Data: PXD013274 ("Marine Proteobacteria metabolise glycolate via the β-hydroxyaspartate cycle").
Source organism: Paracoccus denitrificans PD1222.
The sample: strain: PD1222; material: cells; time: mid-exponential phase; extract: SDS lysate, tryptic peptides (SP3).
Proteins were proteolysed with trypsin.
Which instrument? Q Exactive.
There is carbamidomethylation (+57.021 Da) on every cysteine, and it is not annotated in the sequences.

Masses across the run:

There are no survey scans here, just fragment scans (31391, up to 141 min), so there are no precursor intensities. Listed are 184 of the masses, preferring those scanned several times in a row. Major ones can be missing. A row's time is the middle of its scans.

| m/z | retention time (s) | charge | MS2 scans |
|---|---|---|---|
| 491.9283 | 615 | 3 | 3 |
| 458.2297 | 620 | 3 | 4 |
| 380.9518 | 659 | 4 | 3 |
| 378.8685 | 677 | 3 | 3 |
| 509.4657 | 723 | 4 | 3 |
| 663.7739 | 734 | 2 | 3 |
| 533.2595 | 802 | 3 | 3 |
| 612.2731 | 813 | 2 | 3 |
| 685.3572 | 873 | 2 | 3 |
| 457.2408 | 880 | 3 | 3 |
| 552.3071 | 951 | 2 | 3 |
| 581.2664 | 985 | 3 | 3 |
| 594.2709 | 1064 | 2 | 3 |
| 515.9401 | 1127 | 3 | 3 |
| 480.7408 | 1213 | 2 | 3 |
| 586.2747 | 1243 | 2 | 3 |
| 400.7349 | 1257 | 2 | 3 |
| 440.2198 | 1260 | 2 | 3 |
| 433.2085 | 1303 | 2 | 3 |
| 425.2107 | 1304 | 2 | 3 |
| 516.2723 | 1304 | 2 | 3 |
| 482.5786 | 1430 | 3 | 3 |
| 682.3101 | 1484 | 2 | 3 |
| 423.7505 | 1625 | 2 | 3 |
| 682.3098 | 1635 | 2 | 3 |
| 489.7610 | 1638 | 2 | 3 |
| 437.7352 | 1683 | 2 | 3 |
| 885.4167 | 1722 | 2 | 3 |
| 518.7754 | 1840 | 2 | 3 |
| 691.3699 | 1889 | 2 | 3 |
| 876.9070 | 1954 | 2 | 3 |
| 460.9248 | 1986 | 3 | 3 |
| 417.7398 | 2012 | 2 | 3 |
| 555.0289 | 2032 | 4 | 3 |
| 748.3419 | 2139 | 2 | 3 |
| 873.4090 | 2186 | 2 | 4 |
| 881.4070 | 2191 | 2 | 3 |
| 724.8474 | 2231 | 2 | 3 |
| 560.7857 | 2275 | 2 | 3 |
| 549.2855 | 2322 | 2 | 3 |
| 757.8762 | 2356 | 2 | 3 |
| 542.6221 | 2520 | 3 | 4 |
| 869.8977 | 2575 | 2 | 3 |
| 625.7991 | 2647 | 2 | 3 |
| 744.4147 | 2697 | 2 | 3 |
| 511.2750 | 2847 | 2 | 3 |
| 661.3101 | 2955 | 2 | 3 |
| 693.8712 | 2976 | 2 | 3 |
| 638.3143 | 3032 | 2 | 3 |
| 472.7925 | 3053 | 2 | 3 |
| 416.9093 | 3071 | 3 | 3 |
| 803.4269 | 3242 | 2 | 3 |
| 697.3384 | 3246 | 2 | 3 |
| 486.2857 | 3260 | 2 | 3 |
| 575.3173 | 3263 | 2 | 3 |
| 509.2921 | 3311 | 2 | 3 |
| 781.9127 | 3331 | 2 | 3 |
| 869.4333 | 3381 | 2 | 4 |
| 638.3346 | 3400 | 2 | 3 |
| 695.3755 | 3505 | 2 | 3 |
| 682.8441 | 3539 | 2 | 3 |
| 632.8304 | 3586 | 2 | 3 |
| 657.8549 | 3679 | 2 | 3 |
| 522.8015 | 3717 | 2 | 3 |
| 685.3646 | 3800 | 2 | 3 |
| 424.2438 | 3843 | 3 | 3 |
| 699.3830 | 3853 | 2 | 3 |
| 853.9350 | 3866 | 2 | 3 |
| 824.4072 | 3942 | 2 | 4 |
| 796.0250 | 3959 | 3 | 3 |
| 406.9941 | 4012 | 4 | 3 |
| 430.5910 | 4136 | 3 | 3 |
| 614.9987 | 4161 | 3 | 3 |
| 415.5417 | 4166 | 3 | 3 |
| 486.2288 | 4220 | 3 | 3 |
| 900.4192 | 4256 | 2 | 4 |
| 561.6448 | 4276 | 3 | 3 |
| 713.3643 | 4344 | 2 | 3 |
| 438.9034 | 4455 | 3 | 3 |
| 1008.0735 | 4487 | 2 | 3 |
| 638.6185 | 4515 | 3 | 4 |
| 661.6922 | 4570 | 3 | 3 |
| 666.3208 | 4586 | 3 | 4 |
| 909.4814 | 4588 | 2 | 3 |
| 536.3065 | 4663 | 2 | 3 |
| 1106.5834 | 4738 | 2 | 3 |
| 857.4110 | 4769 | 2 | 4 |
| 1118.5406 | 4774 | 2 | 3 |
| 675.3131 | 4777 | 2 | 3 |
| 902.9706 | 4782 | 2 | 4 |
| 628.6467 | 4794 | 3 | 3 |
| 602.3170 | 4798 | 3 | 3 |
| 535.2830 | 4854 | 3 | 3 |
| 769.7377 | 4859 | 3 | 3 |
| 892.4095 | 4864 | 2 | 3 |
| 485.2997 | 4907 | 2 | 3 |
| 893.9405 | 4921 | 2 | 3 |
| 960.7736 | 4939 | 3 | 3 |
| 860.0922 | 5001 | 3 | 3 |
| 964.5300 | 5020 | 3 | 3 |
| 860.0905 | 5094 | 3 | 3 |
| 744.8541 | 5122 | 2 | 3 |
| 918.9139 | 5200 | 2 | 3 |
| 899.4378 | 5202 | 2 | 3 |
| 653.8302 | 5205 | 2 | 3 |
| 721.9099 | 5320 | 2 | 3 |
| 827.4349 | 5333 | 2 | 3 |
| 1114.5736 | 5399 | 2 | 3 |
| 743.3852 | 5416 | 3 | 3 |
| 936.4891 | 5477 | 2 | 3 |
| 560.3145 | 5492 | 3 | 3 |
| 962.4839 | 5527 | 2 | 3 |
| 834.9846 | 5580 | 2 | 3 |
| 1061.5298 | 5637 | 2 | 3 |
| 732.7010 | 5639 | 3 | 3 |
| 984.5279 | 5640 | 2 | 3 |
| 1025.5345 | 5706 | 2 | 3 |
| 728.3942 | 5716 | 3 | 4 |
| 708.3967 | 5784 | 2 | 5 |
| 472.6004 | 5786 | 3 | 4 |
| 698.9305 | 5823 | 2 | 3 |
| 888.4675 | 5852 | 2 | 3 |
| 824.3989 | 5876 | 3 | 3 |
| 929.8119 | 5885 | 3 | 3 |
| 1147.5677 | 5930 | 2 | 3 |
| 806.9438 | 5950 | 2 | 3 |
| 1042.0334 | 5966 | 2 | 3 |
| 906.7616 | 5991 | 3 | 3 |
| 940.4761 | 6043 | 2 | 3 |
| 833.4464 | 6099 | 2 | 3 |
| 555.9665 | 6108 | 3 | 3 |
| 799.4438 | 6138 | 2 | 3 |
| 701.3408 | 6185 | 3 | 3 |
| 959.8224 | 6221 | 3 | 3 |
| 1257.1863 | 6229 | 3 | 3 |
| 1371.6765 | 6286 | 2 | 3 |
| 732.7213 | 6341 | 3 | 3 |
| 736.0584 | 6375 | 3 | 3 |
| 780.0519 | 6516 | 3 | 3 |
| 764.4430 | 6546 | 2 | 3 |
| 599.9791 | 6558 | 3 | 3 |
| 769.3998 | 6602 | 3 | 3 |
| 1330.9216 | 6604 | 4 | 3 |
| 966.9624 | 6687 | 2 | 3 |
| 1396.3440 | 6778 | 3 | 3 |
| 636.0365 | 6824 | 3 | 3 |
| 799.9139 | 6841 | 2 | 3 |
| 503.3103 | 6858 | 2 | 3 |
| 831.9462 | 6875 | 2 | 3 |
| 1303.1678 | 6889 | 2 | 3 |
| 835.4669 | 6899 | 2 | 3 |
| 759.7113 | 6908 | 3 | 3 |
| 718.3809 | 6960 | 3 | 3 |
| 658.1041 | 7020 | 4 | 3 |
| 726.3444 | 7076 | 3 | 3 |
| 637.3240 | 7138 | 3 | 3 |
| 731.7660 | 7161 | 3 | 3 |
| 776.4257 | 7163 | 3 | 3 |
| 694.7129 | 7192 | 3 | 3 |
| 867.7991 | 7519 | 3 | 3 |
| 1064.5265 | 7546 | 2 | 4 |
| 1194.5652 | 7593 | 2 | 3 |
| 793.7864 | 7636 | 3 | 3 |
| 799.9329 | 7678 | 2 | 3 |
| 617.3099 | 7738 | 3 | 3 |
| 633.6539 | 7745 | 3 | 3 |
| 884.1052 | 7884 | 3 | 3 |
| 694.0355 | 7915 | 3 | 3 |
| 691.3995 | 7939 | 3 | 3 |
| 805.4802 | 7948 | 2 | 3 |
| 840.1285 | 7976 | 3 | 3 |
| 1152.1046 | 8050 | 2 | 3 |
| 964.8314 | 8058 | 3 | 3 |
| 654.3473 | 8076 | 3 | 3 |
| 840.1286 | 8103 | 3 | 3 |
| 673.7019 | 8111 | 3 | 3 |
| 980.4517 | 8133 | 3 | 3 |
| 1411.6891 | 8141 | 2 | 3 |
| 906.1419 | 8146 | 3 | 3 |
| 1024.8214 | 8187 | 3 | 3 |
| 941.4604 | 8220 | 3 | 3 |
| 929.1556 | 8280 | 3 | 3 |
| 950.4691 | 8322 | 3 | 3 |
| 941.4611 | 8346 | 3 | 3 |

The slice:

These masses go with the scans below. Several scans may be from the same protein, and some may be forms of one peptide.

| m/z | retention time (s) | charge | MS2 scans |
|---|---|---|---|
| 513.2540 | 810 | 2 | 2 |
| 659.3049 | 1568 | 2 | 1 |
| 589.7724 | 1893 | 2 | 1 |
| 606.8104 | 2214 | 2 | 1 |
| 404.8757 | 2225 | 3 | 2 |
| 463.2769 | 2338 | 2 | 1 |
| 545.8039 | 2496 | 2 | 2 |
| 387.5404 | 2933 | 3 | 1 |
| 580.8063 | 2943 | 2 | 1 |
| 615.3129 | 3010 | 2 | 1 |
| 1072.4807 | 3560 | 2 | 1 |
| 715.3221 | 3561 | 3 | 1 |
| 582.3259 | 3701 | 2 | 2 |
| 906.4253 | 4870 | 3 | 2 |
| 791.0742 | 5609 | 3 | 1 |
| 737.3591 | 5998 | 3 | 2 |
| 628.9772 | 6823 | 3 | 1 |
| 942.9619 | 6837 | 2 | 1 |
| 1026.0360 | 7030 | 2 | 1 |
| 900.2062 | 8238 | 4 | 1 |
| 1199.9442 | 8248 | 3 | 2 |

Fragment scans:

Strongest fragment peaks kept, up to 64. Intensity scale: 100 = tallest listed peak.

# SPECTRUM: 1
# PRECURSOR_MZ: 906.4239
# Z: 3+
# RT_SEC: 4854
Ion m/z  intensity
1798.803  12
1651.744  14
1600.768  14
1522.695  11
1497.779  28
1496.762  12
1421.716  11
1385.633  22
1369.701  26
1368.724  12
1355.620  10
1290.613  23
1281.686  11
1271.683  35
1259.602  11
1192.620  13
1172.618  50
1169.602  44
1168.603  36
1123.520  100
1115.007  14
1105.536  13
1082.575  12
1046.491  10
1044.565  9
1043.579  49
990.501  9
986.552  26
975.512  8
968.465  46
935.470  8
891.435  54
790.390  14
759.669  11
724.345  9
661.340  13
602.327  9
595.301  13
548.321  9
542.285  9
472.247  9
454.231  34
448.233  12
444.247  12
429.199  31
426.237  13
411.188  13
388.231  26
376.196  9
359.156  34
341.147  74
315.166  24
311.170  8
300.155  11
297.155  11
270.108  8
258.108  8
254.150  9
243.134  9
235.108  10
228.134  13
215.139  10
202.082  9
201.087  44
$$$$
Suggested sequence: AEGTIPGGVHFEMTGQDVTECIGGVR (prob. 99%)
From: Phospho-2-dehydro-3-deoxyheptonate aldolase (Pden_3934, A1B906)
Ion assignments: y_4 at 388.231, y_6 at 661.340, y_7 at 790.390, y_8 at 891.435, y_9 at 990.501, y_10 at 1105.536, y_12 at 1290.613, y_14 at 1522.695, y_15 at 1651.744, y_16 at 1798.803, y_19 2+ at 1046.491, y_21 2+ at 1123.520, b_2 at 201.087, b_3 at 258.108, b_4 at 359.156, b_5 at 472.247, y_21-NH3 2+ at 1115.007, b_4-H2O at 341.147, b_5-H2O at 454.231, a_5 at 444.247, int TI at 215.139, int IGG at 228.134, int PGGV at 311.170, int PGGVH at 448.233, int PGGVHF at 595.301

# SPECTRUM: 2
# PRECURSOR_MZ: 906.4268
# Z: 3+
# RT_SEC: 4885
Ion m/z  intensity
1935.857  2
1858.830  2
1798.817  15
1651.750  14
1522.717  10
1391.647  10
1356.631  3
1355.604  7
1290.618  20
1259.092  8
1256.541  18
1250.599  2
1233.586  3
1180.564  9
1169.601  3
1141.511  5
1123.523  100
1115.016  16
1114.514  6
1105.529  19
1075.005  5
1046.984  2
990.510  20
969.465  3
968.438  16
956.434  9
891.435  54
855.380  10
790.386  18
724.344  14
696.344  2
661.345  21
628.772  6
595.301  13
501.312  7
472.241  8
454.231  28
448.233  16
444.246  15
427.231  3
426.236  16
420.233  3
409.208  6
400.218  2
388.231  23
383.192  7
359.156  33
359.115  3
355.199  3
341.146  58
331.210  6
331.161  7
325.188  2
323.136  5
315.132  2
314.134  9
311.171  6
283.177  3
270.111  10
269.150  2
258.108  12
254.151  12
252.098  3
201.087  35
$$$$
Same precursor as scan 1. Recurring here: scan 1's y_8, y_9, y_10, y_12, y_14, y_15, y_16 and y_21 2+.
Suggested sequence: AEGTIPGGVHFEMTGQDVTECIGGVR (prob. 99%)
From: Phospho-2-dehydro-3-deoxyheptonate aldolase (Pden_3934, A1B906)
Ion assignments: y_3 at 331.210, y_4 at 388.231, y_5 at 501.312, y_6 at 661.345, y_7 at 790.386, y_8 at 891.435, y_9 at 990.510, y_10 at 1105.529, y_11 at 1233.586, y_12 at 1290.618, y_13 at 1391.647, y_13 2+ at 696.344, y_14 at 1522.717, y_15 at 1651.750, y_16 at 1798.817, y_17 at 1935.857, y_17 2+ at 968.438, y_20 2+ at 1075.005, y_21 2+ at 1123.523, y_24 2+ at 1259.092, b_2 at 201.087, b_3 at 258.108, b_4 at 359.156, b_5 at 472.241, y_21-H2O 2+ at 1114.514, y_21-NH3 2+ at 1115.016, y_24-NH3 2+ at 1250.599, b_4-H2O at 341.146, b_5-H2O at 454.231, b_17-H2O 2+ at 855.380, a_4 at 331.161, a_5 at 444.246, int PGGV at 311.171, int IPGG at 325.188, int PGGVH at 448.233, int PGGVHF at 595.301

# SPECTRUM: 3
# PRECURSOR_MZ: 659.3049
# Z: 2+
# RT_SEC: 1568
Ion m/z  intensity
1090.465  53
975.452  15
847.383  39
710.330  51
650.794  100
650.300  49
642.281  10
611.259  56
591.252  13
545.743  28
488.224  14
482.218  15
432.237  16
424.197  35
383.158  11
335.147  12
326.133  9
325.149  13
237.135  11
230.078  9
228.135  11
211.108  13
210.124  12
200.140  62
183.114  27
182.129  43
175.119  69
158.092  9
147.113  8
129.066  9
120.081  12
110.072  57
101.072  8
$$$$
Suggested sequence: QVDGAHVEFCR (prob. 99%)
From: Phospho-2-dehydro-3-deoxyheptonate aldolase (Pden_3934, A1B906)
Ion assignments: y_1 at 175.119, y_2 at 335.147, y_3 at 482.218, y_4 at 611.259, y_5 at 710.330, y_6 at 847.383, y_6 2+ at 424.197, y_8 at 975.452, y_8 2+ at 488.224, y_9 at 1090.465, y_9 2+ at 545.743, b_2 at 228.135, y_1-NH3 at 158.092, b_2-H2O at 210.124, b_2-NH3 at 211.108, b_3-H2O at 325.149, b_3-NH3 at 326.133, b_4-NH3 at 383.158, b_6-NH3 at 591.252, a_1 at 101.072, a_2 at 200.140, prec-H2O 2+ at 650.300, prec-NH3 2+ at 650.794, int GA at 129.066, int HV at 237.135, Imm-H at 110.072, Imm-F at 120.081

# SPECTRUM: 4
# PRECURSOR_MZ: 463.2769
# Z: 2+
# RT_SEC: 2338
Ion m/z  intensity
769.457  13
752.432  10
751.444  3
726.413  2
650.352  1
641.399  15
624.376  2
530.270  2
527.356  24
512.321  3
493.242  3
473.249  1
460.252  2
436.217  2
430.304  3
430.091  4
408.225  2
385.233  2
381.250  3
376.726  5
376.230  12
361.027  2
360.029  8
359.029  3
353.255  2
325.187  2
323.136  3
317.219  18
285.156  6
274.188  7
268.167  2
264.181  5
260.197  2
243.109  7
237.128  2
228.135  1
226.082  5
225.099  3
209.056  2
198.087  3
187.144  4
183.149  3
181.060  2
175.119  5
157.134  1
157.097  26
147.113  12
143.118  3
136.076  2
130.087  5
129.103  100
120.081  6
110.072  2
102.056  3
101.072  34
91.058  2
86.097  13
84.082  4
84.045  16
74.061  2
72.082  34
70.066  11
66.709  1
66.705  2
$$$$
Suggested sequence: GVQNPIGLK (prob. 99%)
From: Phospho-2-dehydro-3-deoxyheptonate aldolase (Pden_3934, A1B906)
Ion assignments: y_1 at 147.113, y_2 at 260.197, y_3 at 317.219, y_4 at 430.304, y_5 at 527.356, y_5 2+ at 264.181, y_6 at 641.399, y_7 at 769.457, y_7 2+ at 385.233, b_2 at 157.097, b_3 at 285.156, y_1-NH3 at 130.087, y_6-NH3 at 624.376, y_7-NH3 at 752.432, a_2 at 129.103, int VQ at 228.135, int QN at 243.109, int PIG at 268.167, int NPI at 325.187, int PIGL at 381.250, Imm-P at 70.066, Imm-V at 72.082, Imm-Q-NH3 at 84.045, Imm-K-NH3 at 84.082, Imm-L/I at 86.097, Imm-Q at 101.072

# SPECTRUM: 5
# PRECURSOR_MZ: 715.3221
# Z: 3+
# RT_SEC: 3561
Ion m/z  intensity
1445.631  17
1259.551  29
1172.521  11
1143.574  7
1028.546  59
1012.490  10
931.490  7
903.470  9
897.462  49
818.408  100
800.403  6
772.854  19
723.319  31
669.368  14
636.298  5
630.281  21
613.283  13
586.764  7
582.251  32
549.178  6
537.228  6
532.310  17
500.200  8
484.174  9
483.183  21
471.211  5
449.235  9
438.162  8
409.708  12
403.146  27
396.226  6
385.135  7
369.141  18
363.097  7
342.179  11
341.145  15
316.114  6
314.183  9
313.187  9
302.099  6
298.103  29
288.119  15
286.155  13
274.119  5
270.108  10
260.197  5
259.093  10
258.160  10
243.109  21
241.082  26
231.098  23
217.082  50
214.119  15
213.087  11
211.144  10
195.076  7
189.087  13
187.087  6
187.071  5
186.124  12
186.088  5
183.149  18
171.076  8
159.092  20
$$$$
Suggested sequence: EEGANVVWSCDPMHGNTIK (prob. 99%)
From: Phospho-2-dehydro-3-deoxyheptonate aldolase (Pden_3934, A1B906)
Ion assignments: y_2 at 260.197, y_5 at 532.310, y_6 at 669.368, y_7 at 800.403, y_8 at 897.462, y_8 2+ at 449.235, y_9 at 1012.490, y_10 at 1172.521, y_10 2+ at 586.764, y_11 at 1259.551, y_11 2+ at 630.281, y_12 at 1445.631, y_12 2+ at 723.319, y_13 2+ at 772.854, b_2 at 259.093, b_3 at 316.114, b_2-H2O at 241.082, b_3-H2O at 298.103, b_4-H2O at 369.141, b_5-H2O at 483.183, b_6-H2O at 582.251, a_2 at 231.098, a_3 at 288.119, int AN at 186.088, int NV-CO at 186.124, int EG at 187.071, int DP at 213.087, int NV at 214.119, int GAN at 243.109, int VW-CO at 258.160, int WS at 274.119, int VW at 286.155, int NVV at 313.187, int GANV at 342.179, int SCD at 363.097, int PMHGN at 537.228, int WSCD at 549.178, Imm-W at 159.092
Further peaks fit a co-eluting peptide: TDADPLPGSMEGLK [z=2] - b_2 at 217.082, b_4 at 403.146, b_5 at 500.200, b_6 at 613.283, y_8 at 818.408, y_9 at 931.490, y_10 at 1028.546, y_11 at 1143.574

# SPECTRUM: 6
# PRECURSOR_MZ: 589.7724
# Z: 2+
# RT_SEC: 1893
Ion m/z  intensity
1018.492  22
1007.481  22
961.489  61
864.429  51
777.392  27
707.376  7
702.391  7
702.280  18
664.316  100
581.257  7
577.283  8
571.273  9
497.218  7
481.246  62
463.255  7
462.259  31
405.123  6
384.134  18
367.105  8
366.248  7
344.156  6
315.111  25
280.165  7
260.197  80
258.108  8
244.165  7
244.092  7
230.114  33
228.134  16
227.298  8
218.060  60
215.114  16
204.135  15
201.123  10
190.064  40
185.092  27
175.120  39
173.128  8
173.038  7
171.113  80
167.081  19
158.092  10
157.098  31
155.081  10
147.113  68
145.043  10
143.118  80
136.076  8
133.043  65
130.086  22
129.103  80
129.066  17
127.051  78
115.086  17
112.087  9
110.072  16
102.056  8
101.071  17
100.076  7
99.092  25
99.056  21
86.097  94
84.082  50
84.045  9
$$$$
Suggested sequence: CGPSISDSDLK (prob. 99%)
From: Phospho-2-dehydro-3-deoxyheptonate aldolase (Pden_3934, A1B906)
Ion assignments: y_1 at 147.113, y_2 at 260.197, y_4 at 462.259, y_5 at 577.283, y_6 at 664.316, y_7 at 777.392, y_8 at 864.429, y_9 at 961.489, y_9 2+ at 481.246, b_2 at 218.060, b_3 at 315.111, y_1-H2O at 129.103, y_1-NH3 at 130.086, b_4-H2O at 384.134, b_5-H2O at 497.218, a_1 at 133.043, a_2 at 190.064, prec-NH3 2+ at 581.257, int GP at 155.081, int PS-CO at 157.098, int PS-H2O at 167.081, int SI-CO at 173.128, int PS at 185.092, int SI at 201.123, int SDSD at 405.123, Imm-K-NH3 at 84.082, Imm-L/I at 86.097

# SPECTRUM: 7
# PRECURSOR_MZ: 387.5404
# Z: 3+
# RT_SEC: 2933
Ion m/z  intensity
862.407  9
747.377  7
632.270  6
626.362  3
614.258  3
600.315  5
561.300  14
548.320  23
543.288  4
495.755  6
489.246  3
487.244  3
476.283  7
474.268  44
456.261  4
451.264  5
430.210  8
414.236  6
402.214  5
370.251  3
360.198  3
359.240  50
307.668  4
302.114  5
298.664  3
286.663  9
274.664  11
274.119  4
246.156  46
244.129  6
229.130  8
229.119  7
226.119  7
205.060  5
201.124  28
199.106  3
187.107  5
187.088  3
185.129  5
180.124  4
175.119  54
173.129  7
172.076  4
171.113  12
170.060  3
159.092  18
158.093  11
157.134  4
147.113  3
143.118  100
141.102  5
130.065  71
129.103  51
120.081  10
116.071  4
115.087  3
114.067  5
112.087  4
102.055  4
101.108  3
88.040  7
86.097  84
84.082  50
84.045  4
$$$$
Suggested sequence: GIKDWSDLAR (prob. 99%)
From: Sulfate ABC transporter, periplasmic sulfate-binding protein (Pden_1798, A1B301)
Ion assignments: y_1 at 175.119, y_2 at 246.156, y_3 at 359.240, y_3 2+ at 180.124, y_4 at 474.268, y_5 at 561.300, y_6 at 747.377, y_7 at 862.407, y_8 2+ at 495.755, b_2 at 171.113, b_4 at 414.236, b_5 at 600.315, y_1-NH3 at 158.093, y_2-NH3 at 229.130, y_4-H2O at 456.261, y_5-H2O at 543.288, y_8-NH3 2+ at 487.244, b_3-H2O 2+ at 141.102, b_4-NH3 2+ at 199.106, a_2 at 143.118, int LA-CO at 157.134, int LA at 185.129, int DL-CO at 201.124, int DL at 229.119, int KD at 244.129, int WS at 274.119, int DW at 302.114, int KDW at 430.210, Imm-K-NH3 at 84.082, Imm-L/I at 86.097, Imm-D at 88.040, Imm-K at 101.108, Imm-R-NH3 at 112.087, Imm-W at 159.092

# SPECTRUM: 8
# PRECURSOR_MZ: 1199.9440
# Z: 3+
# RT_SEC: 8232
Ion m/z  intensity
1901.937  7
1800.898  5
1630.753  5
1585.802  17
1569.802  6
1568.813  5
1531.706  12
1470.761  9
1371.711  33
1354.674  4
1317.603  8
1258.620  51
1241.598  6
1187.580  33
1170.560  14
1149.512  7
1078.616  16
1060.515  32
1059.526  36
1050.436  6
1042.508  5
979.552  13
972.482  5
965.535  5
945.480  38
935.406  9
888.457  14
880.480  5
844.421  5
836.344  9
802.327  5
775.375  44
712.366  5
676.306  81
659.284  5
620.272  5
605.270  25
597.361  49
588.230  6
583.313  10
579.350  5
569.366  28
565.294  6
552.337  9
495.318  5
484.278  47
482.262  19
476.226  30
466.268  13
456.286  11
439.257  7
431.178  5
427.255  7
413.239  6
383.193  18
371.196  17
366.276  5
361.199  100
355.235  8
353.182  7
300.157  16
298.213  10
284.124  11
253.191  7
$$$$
Suggested sequence: AILEGLPADVVTFNQETDVDVLAQNGLVAEDWR (prob. 99%)
From: Sulfate ABC transporter, periplasmic sulfate-binding protein (Pden_1798, A1B301)
Ion assignments: y_2 at 361.199, y_3 at 476.226, y_4 at 605.270, y_5 at 676.306, y_6 at 775.375, y_7 at 888.457, y_8 at 945.480, y_9 at 1059.526, y_10 at 1187.580, y_11 at 1258.620, y_12 at 1371.711, y_13 at 1470.761, y_14 at 1585.802, b_3 at 298.213, b_4 at 427.255, b_5 at 484.278, b_6 at 597.361, b_9 at 880.480, b_10 at 979.552, b_11 at 1078.616, y_5-NH3 at 659.284, y_9-NH3 at 1042.508, y_10-NH3 at 1170.560, y_11-NH3 at 1241.598, y_12-NH3 at 1354.674, b_5-H2O at 466.268, b_6-H2O at 579.350, a_5 at 456.286, a_6 at 569.366, int PAD at 284.124, int LEG at 300.157, int PADV at 383.193, int ILEG at 413.239, int TDVD at 431.178, int PADVV at 482.262, int PADVVT at 583.313

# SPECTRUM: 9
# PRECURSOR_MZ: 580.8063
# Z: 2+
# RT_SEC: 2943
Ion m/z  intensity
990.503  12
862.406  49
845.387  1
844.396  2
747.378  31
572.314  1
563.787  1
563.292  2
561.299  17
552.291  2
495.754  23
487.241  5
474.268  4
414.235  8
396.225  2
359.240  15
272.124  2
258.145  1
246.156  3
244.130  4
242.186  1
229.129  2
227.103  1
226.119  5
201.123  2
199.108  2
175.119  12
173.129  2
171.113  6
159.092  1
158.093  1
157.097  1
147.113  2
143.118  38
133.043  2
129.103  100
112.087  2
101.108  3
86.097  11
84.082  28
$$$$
Same neutral mass as scan 7, in a different charge state and at about the same time. Recurring here: scan 7's y_1, y_2, y_3, y_4, y_5, y_6, y_7 and y_8 2+.
Suggested sequence: GIKDWSDLAR (prob. 99%)
From: Sulfate ABC transporter, periplasmic sulfate-binding protein (Pden_1798, A1B301)
Ion assignments: y_1 at 175.119, y_2 at 246.156, y_3 at 359.240, y_4 at 474.268, y_5 at 561.299, y_6 at 747.378, y_7 at 862.406, y_8 at 990.503, y_8 2+ at 495.754, y_9 2+ at 552.291, b_2 at 171.113, b_4 at 414.235, y_1-NH3 at 158.093, y_2-NH3 at 229.129, y_7-H2O at 844.396, y_7-NH3 at 845.387, y_8-NH3 2+ at 487.241, b_4-H2O at 396.225, a_2 at 143.118, int IK at 242.186, int KD at 244.130, Imm-K-NH3 at 84.082, Imm-L/I at 86.097, Imm-K at 101.108, Imm-R-NH3 at 112.087, Imm-W at 159.092

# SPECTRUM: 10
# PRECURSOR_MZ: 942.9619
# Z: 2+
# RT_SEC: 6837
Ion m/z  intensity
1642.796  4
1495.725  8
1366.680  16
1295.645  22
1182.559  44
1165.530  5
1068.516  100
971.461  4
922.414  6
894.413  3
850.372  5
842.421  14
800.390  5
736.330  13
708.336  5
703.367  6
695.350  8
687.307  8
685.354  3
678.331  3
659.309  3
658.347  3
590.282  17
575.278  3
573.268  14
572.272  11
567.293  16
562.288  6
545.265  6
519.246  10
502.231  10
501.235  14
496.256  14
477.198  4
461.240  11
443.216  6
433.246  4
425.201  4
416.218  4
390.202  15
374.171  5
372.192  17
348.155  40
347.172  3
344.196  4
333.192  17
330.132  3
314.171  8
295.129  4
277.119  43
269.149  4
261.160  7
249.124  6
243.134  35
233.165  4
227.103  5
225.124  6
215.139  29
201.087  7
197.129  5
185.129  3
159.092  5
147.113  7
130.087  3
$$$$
Suggested sequence: ELFEALNPEFQAYWK (prob. 99%)
From: Sulfate ABC transporter, periplasmic sulfate-binding protein (Pden_1798, A1B301)
Ion assignments: y_1 at 147.113, y_2 at 333.192, y_3 at 496.256, y_4 at 567.293, y_5 at 695.350, y_6 at 842.421, y_7 at 971.461, y_8 at 1068.516, y_9 at 1182.559, y_10 at 1295.645, y_11 at 1366.680, y_12 at 1495.725, y_13 at 1642.796, b_2 at 243.134, b_3 at 390.202, b_4 at 519.246, b_5 at 590.282, b_6 at 703.367, y_1-NH3 at 130.087, y_5-NH3 at 678.331, y_9-NH3 at 1165.530, b_2-H2O at 225.124, b_3-H2O at 372.192, b_4-H2O at 501.235, b_5-H2O at 572.272, b_6-H2O at 685.354, b_7-NH3 at 800.390, a_2 at 215.139, a_5 at 562.288, int AL at 185.129, int EA at 201.087, int PE at 227.103, int LF-CO at 233.165, int FE-CO at 249.124, int LF at 261.160, int FE at 277.119, int EAL at 314.171, int FQA at 347.172, int FEA at 348.155, int PEF at 374.171, int LFEA at 461.240, int PEFQ at 502.231, int PEFQA at 573.268, int PEFQAY at 736.330, Imm-W at 159.092

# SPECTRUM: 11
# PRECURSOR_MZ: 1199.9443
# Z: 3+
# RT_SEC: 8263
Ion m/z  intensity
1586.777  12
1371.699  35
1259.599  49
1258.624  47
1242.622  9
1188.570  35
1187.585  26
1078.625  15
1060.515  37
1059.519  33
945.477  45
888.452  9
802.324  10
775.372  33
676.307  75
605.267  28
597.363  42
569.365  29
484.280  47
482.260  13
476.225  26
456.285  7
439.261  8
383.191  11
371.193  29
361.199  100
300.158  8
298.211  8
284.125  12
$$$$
Same precursor as scan 8. The peaks in common include that scan's y_5, y_6, y_7, y_8, y_9, y_10, y_11 and y_12.
Suggested sequence: AILEGLPADVVTFNQETDVDVLAQNGLVAEDWR (prob. 90%)
From: Sulfate ABC transporter, periplasmic sulfate-binding protein (Pden_1798, A1B301)
Ion assignments: y_2 at 361.199, y_3 at 476.225, y_4 at 605.267, y_5 at 676.307, y_6 at 775.372, y_7 at 888.452, y_8 at 945.477, y_9 at 1059.519, y_10 at 1187.585, y_11 at 1258.624, y_12 at 1371.699, b_3 at 298.211, b_5 at 484.280, b_6 at 597.363, b_11 at 1078.625, a_5 at 456.285, a_6 at 569.365, int PAD at 284.125, int LEG at 300.158, int PADV at 383.191, int PADVV at 482.260, y_9 isotope at 1060.515

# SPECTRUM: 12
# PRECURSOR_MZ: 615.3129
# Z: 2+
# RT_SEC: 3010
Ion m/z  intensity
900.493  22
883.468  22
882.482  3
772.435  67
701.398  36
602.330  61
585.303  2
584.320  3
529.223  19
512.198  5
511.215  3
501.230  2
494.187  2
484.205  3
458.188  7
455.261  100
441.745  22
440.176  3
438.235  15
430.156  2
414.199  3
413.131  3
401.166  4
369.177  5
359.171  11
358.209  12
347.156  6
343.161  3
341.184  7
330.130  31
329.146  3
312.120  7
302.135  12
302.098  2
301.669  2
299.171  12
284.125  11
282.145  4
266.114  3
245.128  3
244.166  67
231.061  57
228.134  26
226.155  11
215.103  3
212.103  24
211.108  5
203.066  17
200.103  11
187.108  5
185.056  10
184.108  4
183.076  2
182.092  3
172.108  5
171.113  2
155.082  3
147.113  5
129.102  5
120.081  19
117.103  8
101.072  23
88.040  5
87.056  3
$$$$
Suggested sequence: DDVQAVFPNPK (prob. 99%)
From: Sulfate ABC transporter, periplasmic sulfate-binding protein (Pden_1798, A1B301)
Ion assignments: y_1 at 147.113, y_2 at 244.166, y_3 at 358.209, y_4 at 455.261, y_5 at 602.330, y_5 2+ at 301.669, y_6 at 701.398, y_7 at 772.435, y_8 at 900.493, b_2 at 231.061, b_3 at 330.130, b_4 at 458.188, b_5 at 529.223, y_1-H2O at 129.102, y_2-H2O at 226.155, y_3-NH3 at 341.184, y_4-NH3 at 438.235, y_5-NH3 at 585.303, y_8-NH3 at 883.468, b_3-H2O at 312.120, b_4-H2O at 440.176, b_5-H2O at 511.215, b_5-NH3 at 512.198, a_1 at 88.040, a_2 at 203.066, a_3 at 302.135, a_5 at 501.230, int AV at 171.113, int QA-CO at 172.108, int PN-CO at 184.108, int DV-CO at 187.108, int QA at 200.103, int PN at 212.103, int DV at 215.103, int VQ at 228.134, int FP at 245.128, int VQA at 299.171, int DVQ at 343.161, int FPN at 359.171, int DVQA at 414.199, Imm-N at 87.056, Imm-Q at 101.072, Imm-F at 120.081

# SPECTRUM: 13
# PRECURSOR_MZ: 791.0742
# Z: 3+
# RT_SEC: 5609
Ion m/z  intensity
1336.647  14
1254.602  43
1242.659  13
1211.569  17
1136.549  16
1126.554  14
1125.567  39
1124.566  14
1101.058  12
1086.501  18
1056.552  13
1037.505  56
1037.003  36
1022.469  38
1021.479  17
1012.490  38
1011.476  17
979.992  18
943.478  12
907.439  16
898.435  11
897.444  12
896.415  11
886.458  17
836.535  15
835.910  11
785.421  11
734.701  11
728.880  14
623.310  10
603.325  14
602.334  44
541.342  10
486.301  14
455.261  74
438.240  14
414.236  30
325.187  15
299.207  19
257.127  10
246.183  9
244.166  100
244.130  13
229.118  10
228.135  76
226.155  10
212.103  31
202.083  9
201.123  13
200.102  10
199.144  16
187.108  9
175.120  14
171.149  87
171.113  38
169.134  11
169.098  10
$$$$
Against scan 12, the neutral mass is about 1141.59 Da heavier. The peaks in common include that scan's y_2, y_4 and y_5.
Suggested sequence: GIKDWSDLARDDVQAVFPNPK (prob. 99%)
From: Sulfate ABC transporter, periplasmic sulfate-binding protein (Pden_1798, A1B301)
Ion assignments: y_2 at 244.166, y_4 at 455.261, y_4 2+ at 228.135, y_5 at 602.334, y_13 2+ at 728.880, y_14 2+ at 785.421, y_16 2+ at 886.458, y_18 2+ at 1037.003, y_19 2+ at 1101.058, b_2 at 171.113, b_3 at 299.207, b_4 at 414.236, b_15 2+ at 835.910, y_2-H2O at 226.155, y_4-NH3 at 438.240, b_8-H2O at 897.444, b_8-NH3 at 898.435, b_10-H2O at 1124.566, b_10-NH3 at 1125.567, int QA at 200.102, int DL-CO at 201.123, int PN at 212.103, int DL at 229.118, int KD at 244.130, y_18 2+ isotope at 1037.505

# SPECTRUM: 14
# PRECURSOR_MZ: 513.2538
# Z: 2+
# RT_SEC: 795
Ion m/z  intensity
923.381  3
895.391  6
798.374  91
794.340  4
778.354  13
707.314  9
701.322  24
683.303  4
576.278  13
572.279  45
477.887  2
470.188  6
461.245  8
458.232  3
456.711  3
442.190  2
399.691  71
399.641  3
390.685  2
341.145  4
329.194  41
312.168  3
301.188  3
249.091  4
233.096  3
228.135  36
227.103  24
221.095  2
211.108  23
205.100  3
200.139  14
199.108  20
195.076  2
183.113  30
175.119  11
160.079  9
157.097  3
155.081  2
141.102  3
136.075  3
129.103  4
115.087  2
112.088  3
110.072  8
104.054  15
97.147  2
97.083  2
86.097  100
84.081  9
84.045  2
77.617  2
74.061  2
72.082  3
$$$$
Suggested sequence: LNPENEPGR (prob. 99%)
From: Phospho-2-dehydro-3-deoxyheptonate aldolase (Pden_3934, A1B906)
Ion assignments: y_1 at 175.119, y_3 at 329.194, y_4 at 458.232, y_5 at 572.279, y_6 at 701.322, y_7 at 798.374, y_7 2+ at 399.691, y_8 2+ at 456.711, b_2 at 228.135, y_3-NH3 at 312.168, y_7-H2O 2+ at 390.685, y_8-NH3 at 895.391, b_2-NH3 at 211.108, a_2 at 200.139, int PG at 155.081, int PE-CO at 199.108, int PE at 227.103, int NPE at 341.145, int PENE at 470.188, Imm-E-H2O at 84.045, Imm-L/I at 86.097, Imm-R-NH3 at 112.088
Further peaks fit a co-eluting peptide: M[Oxidation]TAMDNATR [z=2] - b_2 at 249.091, y_4 at 461.245, y_5 at 576.278, y_6 at 707.314, y_7 at 778.354

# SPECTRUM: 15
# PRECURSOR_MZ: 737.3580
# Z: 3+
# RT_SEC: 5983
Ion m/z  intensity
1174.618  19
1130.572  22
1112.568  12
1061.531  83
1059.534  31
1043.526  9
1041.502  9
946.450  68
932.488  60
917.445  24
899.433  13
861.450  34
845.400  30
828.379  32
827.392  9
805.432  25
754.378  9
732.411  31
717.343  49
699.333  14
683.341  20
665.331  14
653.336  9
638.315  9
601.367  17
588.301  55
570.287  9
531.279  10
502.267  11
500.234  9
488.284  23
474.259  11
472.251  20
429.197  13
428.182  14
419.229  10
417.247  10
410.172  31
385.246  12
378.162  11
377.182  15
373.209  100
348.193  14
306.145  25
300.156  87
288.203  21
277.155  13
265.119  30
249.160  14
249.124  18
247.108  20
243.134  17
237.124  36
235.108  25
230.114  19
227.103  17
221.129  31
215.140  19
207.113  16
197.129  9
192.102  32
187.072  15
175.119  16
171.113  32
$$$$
Suggested sequence: YTYLAAYAYALTQEGGTPEK (prob. 99%)
From: Sulfate ABC transporter, periplasmic sulfate-binding protein (Pden_1798, A1B301)
Ion assignments: y_3 at 373.209, y_4 at 474.259, y_5 at 531.279, y_6 at 588.301, y_7 at 717.343, y_8 at 845.400, y_9 at 946.450, y_10 at 1059.534, y_11 at 1130.572, b_2 at 265.119, b_3 at 428.182, b_6 at 683.341, b_8 at 917.445, y_6-H2O at 570.287, y_7-H2O at 699.333, y_8-H2O at 827.392, y_11-H2O at 1112.568, y_12-H2O 2+ at 638.315, b_2-H2O at 247.108, b_3-H2O at 410.172, b_6-H2O at 665.331, b_8-H2O at 899.433, a_2 at 237.124, int EG at 187.072, int LT-H2O at 197.129, int AY-CO at 207.113, int LT at 215.140, int PE at 227.103, int TQ at 230.114, int AY at 235.108, int YL-CO at 249.160, int YL at 277.155, int AAY at 306.145, int YLA at 348.193, int AAYA at 377.182, int YLAA at 419.229
Further peaks fit a co-eluting peptide: LGEIEAEMLAEIR [z=2] - b_2 at 171.113, y_1 at 175.119, y_2 at 288.203, b_3 at 300.156, y_3 at 417.247, y_4 at 488.284, y_5 at 601.367, y_6 at 732.411, y_7 at 861.450, y_8 at 932.488, y_9 at 1061.531, y_10 at 1174.618

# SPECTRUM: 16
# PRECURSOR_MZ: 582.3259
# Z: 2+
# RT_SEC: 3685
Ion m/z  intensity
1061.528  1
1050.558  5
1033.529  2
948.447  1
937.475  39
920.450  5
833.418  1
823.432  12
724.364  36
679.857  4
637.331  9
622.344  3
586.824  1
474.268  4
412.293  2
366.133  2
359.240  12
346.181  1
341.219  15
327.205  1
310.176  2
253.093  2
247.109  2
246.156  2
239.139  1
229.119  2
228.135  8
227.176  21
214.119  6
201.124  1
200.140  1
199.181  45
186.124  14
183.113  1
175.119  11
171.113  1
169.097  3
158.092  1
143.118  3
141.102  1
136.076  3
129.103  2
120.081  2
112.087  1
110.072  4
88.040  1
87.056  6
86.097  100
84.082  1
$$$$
Suggested sequence: ILNVSYDIAR (prob. 98%)
From: Sulfate ABC transporter, periplasmic sulfate-binding protein (Pden_1798, A1B301)
Ion assignments: y_1 at 175.119, y_2 at 246.156, y_3 at 359.240, y_4 at 474.268, y_5 at 637.331, y_6 at 724.364, y_7 at 823.432, y_8 at 937.475, y_9 at 1050.558, b_2 at 227.176, b_3 at 341.219, y_1-NH3 at 158.092, y_8-NH3 at 920.450, y_9-NH3 at 1033.529, a_2 at 199.181, int NV-CO at 186.124, int LN-CO at 200.140, int DI-CO at 201.124, int NV at 214.119, int LN at 228.135, int DI at 229.119, int LNV at 327.205, Imm-L/I at 86.097, Imm-N at 87.056, Imm-D at 88.040, Imm-R-NH3 at 112.087, Imm-Y at 136.076

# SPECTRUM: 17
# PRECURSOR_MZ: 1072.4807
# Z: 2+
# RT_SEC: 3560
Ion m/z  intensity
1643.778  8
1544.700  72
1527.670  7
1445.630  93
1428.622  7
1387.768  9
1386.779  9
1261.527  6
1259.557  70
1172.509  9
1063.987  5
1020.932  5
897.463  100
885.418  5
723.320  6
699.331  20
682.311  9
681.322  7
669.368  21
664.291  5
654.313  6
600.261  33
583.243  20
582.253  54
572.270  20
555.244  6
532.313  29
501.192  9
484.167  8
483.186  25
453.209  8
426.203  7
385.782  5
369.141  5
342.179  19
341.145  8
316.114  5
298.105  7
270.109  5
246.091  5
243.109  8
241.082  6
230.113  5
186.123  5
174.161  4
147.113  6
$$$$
The same neutral mass as scan 5, at another charge and at about the same time. Recurring here: that scan's b_3, y_5, y_6, y_8, y_10, y_11, y_12 and y_12 2+.
Suggested sequence: EEGANVVWSCDPMHGNTIK (prob. 99%)
From: Phospho-2-dehydro-3-deoxyheptonate aldolase (Pden_3934, A1B906)
Ion assignments: y_1 at 147.113, y_5 at 532.313, y_6 at 669.368, y_8 at 897.463, y_10 at 1172.509, y_11 at 1259.557, y_12 at 1445.630, y_12 2+ at 723.320, y_13 at 1544.700, y_14 at 1643.778, b_3 at 316.114, b_5 at 501.192, b_6 at 600.261, b_7 at 699.331, b_8 at 885.418, y_12-NH3 at 1428.622, y_13-NH3 at 1527.670, b_2-H2O at 241.082, b_3-H2O at 298.105, b_4-H2O at 369.141, b_5-H2O at 483.186, b_5-NH3 at 484.167, b_6-H2O at 582.253, b_6-NH3 at 583.243, b_7-H2O at 681.322, b_7-NH3 at 682.311, a_6 at 572.270, int GAN at 243.109, int GANV at 342.179

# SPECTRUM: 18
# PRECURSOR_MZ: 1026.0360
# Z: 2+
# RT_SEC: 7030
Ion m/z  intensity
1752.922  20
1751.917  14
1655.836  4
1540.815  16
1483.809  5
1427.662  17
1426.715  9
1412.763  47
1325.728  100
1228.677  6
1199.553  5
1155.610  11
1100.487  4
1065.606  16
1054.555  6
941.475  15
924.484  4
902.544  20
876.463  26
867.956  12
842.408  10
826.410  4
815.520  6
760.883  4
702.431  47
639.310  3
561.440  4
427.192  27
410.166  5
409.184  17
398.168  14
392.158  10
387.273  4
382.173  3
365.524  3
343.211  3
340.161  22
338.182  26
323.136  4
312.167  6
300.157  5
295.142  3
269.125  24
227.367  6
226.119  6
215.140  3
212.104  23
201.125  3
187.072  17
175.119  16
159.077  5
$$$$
Suggested sequence: DALPNGASPYYSLPAFLVR (prob. 99%)
From: Sulfate ABC transporter, periplasmic sulfate-binding protein (Pden_1798, A1B301)
Ion assignments: y_1 at 175.119, y_3 at 387.273, y_6 at 702.431, y_7 at 815.520, y_8 at 902.544, y_9 at 1065.606, y_10 at 1228.677, y_11 at 1325.728, y_12 at 1412.763, y_13 at 1483.809, y_14 at 1540.815, y_16 at 1751.917, y_16 2+ at 876.463, b_2 at 187.072, b_3 at 300.157, b_7 at 639.310, y_16-NH3 2+ at 867.956, y_17-NH3 2+ at 924.484, a_2 at 159.077, int SL at 201.125, int PN at 212.104, int PNG at 269.125, int PNGA at 340.161, int PNGAS at 427.192, y_16 isotope at 1752.922
Further peaks fit a co-eluting peptide: AAIFDDGHSWVGGNPQGDVTLVEFIDYR [z=3] - y_2 at 338.182, y_6 at 842.408, y_7 at 941.475, y_8 at 1054.555, b_10 at 1100.487, y_9 at 1155.610, b_11 at 1199.553

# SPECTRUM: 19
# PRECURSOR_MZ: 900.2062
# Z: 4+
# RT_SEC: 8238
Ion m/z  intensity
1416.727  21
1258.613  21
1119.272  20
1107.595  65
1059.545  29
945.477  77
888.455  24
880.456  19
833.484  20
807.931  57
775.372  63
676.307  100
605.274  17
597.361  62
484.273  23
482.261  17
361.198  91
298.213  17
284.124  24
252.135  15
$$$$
The same neutral mass as scan 8, at another charge and at about the same time. Recurring here: scan 8's b_6, y_2, y_4, y_5, y_6, y_7, y_8 and y_11.
Suggested sequence: AILEGLPADVVTFNQETDVDVLAQNGLVAEDWR (prob. 90%)
From: Sulfate ABC transporter, periplasmic sulfate-binding protein (Pden_1798, A1B301)
Ion assignments: y_2 at 361.198, y_4 at 605.274, y_5 at 676.307, y_6 at 775.372, y_7 at 888.455, y_8 at 945.477, y_11 at 1258.613, b_3 at 298.213, b_5 at 484.273, b_6 at 597.361, int PAD at 284.124, int PADVV at 482.261

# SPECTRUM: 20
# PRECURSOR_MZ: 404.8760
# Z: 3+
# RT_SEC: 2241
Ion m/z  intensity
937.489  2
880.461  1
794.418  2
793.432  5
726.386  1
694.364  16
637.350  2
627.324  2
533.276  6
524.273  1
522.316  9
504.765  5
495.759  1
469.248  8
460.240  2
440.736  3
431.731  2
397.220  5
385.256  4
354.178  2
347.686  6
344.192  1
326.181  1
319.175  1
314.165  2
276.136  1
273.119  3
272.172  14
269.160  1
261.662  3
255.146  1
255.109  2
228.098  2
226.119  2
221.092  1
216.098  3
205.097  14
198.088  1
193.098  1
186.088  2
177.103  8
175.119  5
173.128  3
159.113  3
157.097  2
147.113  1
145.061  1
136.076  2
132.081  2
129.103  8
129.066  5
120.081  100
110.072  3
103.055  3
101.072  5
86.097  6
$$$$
Suggested sequence: FGAGSVGDHLPR (prob. 99%)
From: Phospho-2-dehydro-3-deoxyheptonate aldolase (Pden_3934, A1B906)
Ion assignments: y_1 at 175.119, y_2 at 272.172, y_3 at 385.256, y_4 at 522.316, y_4 2+ at 261.662, y_5 2+ at 319.175, y_6 at 694.364, y_6 2+ at 347.686, y_7 at 793.432, y_7 2+ at 397.220, y_8 at 880.461, y_8 2+ at 440.736, y_9 at 937.489, y_9 2+ at 469.248, y_10 2+ at 504.765, y_11 2+ at 533.276, b_2 at 205.097, b_3 at 276.136, y_2-NH3 at 255.146, y_8-H2O 2+ at 431.731, y_9-H2O 2+ at 460.240, y_10-H2O 2+ at 495.759, y_11-H2O 2+ at 524.273, a_2 at 177.103, int GA-CO at 101.072, int GA at 129.066, int VG-CO at 129.103, int GS at 145.061, int VG at 157.097, int GAG at 186.088, int AGS-H2O at 198.088, int AGS at 216.098, int GAGS at 273.119, Imm-L/I at 86.097, Imm-H at 110.072, Imm-F at 120.081

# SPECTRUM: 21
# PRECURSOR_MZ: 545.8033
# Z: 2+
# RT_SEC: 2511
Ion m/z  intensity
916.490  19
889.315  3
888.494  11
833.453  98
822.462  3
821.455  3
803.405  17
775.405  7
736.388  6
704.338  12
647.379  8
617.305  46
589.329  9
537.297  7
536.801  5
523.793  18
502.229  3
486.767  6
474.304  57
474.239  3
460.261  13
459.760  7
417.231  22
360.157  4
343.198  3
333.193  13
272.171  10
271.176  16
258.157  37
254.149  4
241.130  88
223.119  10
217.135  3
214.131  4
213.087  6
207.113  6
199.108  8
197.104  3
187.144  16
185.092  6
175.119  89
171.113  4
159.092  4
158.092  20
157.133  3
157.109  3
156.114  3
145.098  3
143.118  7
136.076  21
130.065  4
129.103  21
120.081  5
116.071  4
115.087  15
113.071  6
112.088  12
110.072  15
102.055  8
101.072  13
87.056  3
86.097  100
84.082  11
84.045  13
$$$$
Suggested sequence: TRPFDSVLR (prob. 99%)
From: Phospho-2-dehydro-3-deoxyheptonate aldolase (Pden_3934, A1B906)
Ion assignments: y_1 at 175.119, y_4 at 474.304, y_5 at 589.329, y_7 at 833.453, y_7 2+ at 417.231, b_2 at 258.157, b_5 at 617.305, b_6 at 704.338, b_7 at 803.405, b_8 at 916.490, y_1-H2O at 157.109, y_1-NH3 at 158.092, y_2-NH3 at 271.176, y_8-NH3 2+ at 486.767, b_2-NH3 at 241.130, a_8 at 888.494, prec-H2O 2+ at 536.801, prec-NH3 2+ at 537.297, int PFD at 360.157, Imm-L/I at 86.097, Imm-R-NH3 at 112.088, Imm-F at 120.081

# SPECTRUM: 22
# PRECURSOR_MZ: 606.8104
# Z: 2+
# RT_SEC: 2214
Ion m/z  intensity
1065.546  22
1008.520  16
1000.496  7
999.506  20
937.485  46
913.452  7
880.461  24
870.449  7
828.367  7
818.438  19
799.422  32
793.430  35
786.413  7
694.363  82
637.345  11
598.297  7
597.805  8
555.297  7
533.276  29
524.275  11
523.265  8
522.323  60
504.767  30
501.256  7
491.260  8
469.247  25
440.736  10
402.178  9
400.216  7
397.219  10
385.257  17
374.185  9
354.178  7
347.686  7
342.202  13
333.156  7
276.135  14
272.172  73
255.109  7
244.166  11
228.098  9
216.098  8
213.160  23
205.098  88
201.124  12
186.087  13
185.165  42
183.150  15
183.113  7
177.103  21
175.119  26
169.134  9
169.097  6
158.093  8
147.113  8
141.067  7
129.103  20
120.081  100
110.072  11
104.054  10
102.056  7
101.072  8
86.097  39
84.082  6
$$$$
Same neutral mass as scan 20, in a different charge state and at about the same time. The peaks in common include that scan's y_7, y_7 2+, y_8, y_8 2+, y_9, y_9 2+, y_10 2+ and y_11 2+.
Suggested sequence: FGAGSVGDHLPR (prob. 99%)
From: Phospho-2-dehydro-3-deoxyheptonate aldolase (Pden_3934, A1B906)
Ion assignments: y_1 at 175.119, y_2 at 272.172, y_3 at 385.257, y_5 at 637.345, y_6 at 694.363, y_6 2+ at 347.686, y_7 at 793.430, y_7 2+ at 397.219, y_8 at 880.461, y_8 2+ at 440.736, y_9 at 937.485, y_9 2+ at 469.247, y_10 at 1008.520, y_10 2+ at 504.767, y_11 at 1065.546, y_11 2+ at 533.276, b_2 at 205.098, b_3 at 276.135, b_4 at 333.156, b_9 at 828.367, y_1-NH3 at 158.093, y_11-H2O 2+ at 524.275, b_5-H2O at 402.178, a_2 at 177.103, prec-H2O 2+ at 597.805, prec-NH3 2+ at 598.297, int GAG at 186.087, int AGS at 216.098, Imm-L/I at 86.097, Imm-H at 110.072, Imm-F at 120.081

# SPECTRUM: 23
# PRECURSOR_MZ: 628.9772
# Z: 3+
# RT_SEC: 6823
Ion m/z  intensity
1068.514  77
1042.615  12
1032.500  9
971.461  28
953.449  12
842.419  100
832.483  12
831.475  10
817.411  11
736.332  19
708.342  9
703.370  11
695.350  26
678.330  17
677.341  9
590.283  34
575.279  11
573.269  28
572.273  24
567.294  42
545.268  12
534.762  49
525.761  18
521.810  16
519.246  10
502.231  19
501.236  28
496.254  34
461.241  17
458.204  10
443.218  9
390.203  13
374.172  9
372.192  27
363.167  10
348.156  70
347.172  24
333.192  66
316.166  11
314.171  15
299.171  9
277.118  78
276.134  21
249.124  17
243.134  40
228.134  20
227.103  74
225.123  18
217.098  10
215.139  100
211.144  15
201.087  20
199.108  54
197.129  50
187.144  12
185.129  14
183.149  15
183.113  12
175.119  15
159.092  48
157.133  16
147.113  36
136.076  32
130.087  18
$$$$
The same neutral mass as scan 10, at another charge and at about the same time. Recurring here: scan 10's y_1, y_2, y_3, y_4, y_5, y_6, y_7 and y_8.
Suggested sequence: ELFEALNPEFQAYWK (prob. 99%)
From: Sulfate ABC transporter, periplasmic sulfate-binding protein (Pden_1798, A1B301)
Ion assignments: y_1 at 147.113, y_2 at 333.192, y_3 at 496.254, y_4 at 567.294, y_5 at 695.350, y_6 at 842.419, y_7 at 971.461, y_8 at 1068.514, y_8 2+ at 534.762, b_2 at 243.134, b_3 at 390.203, b_4 at 519.246, b_5 at 590.283, b_6 at 703.370, b_7 at 817.411, y_1-NH3 at 130.087, y_2-NH3 at 316.166, y_5-NH3 at 678.330, y_7-H2O at 953.449, y_8-H2O 2+ at 525.761, b_2-H2O at 225.123, b_3-H2O at 372.192, b_4-H2O at 501.236, b_5-H2O at 572.273, a_2 at 215.139, int AL-CO at 157.133, int AL at 185.129, int PE-CO at 199.108, int EA at 201.087, int PE at 227.103, int LN at 228.134, int FE-CO at 249.124, int FQ at 276.134, int FE at 277.118, int ALN at 299.171, int EAL at 314.171, int FQA at 347.172, int FEA at 348.156, int QAY at 363.167, int PEF at 374.172, int LFEA at 461.241, int PEFQ at 502.231, int PEFQA at 573.269, int PEFQAY at 736.332, Imm-Y at 136.076, Imm-W at 159.092

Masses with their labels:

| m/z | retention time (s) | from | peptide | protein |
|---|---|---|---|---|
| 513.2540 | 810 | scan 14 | LNPENEPGR | Phospho-2-dehydro-3-deoxyheptonate aldolase (A1B906) |
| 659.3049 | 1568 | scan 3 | QVDGAHVEFCR | Phospho-2-dehydro-3-deoxyheptonate aldolase (A1B906) |
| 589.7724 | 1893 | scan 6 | CGPSISDSDLK | Phospho-2-dehydro-3-deoxyheptonate aldolase (A1B906) |
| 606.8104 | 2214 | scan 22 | FGAGSVGDHLPR | Phospho-2-dehydro-3-deoxyheptonate aldolase (A1B906) |
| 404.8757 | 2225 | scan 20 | FGAGSVGDHLPR | Phospho-2-dehydro-3-deoxyheptonate aldolase (A1B906) |
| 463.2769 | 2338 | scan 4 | GVQNPIGLK | Phospho-2-dehydro-3-deoxyheptonate aldolase (A1B906) |
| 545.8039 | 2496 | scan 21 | TRPFDSVLR | Phospho-2-dehydro-3-deoxyheptonate aldolase (A1B906) |
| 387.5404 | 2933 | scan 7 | GIKDWSDLAR | Sulfate ABC transporter, periplasmic sulfate-binding protein (A1B301) |
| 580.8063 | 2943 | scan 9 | GIKDWSDLAR | Sulfate ABC transporter, periplasmic sulfate-binding protein (A1B301) |
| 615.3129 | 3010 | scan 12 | DDVQAVFPNPK | Sulfate ABC transporter, periplasmic sulfate-binding protein (A1B301) |
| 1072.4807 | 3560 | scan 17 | EEGANVVWSCDPMHGNTIK | Phospho-2-dehydro-3-deoxyheptonate aldolase (A1B906) |
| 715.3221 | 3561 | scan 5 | EEGANVVWSCDPMHGNTIK | Phospho-2-dehydro-3-deoxyheptonate aldolase (A1B906) |
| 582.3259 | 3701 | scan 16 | ILNVSYDIAR | Sulfate ABC transporter, periplasmic sulfate-binding protein (A1B301) |
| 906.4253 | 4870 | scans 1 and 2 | AEGTIPGGVHFEMTGQDVTECIGGVR | Phospho-2-dehydro-3-deoxyheptonate aldolase (A1B906) |
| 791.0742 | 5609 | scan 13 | GIKDWSDLARDDVQAVFPNPK | Sulfate ABC transporter, periplasmic sulfate-binding protein (A1B301) |
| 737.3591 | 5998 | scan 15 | YTYLAAYAYALTQEGGTPEK | Sulfate ABC transporter, periplasmic sulfate-binding protein (A1B301) |
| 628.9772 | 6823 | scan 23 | ELFEALNPEFQAYWK | Sulfate ABC transporter, periplasmic sulfate-binding protein (A1B301) |
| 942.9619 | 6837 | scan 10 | ELFEALNPEFQAYWK | Sulfate ABC transporter, periplasmic sulfate-binding protein (A1B301) |
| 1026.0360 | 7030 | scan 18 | DALPNGASPYYSLPAFLVR | Sulfate ABC transporter, periplasmic sulfate-binding protein (A1B301) |
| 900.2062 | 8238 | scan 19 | AILEGLPADVVTFNQETDVDVLAQNGLVAEDWR | Sulfate ABC transporter, periplasmic sulfate-binding protein (A1B301) |
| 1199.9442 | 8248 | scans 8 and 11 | AILEGLPADVVTFNQETDVDVLAQNGLVAEDWR | Sulfate ABC transporter, periplasmic sulfate-binding protein (A1B301) |

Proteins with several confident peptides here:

- Scans 1, 2, 3, 4, 5, 6, 14, 17, 20, 21 and 22: 8 peptides of Phospho-2-dehydro-3-deoxyheptonate aldolase (Pden_3934, A1B906). These scans cover residues 292-322, 328-336, 343-354, 361-379, 386-394 and 405-430 of its 480 residues.
- Scans 7, 8, 9, 10, 11, 12, 13, 15, 16, 18, 19 and 23: 8 peptides of Sulfate ABC transporter, periplasmic sulfate-binding protein (Pden_1798, A1B301). These scans cover residues 26-50, 72-123, 129-149 and 156-175 of its 332 residues.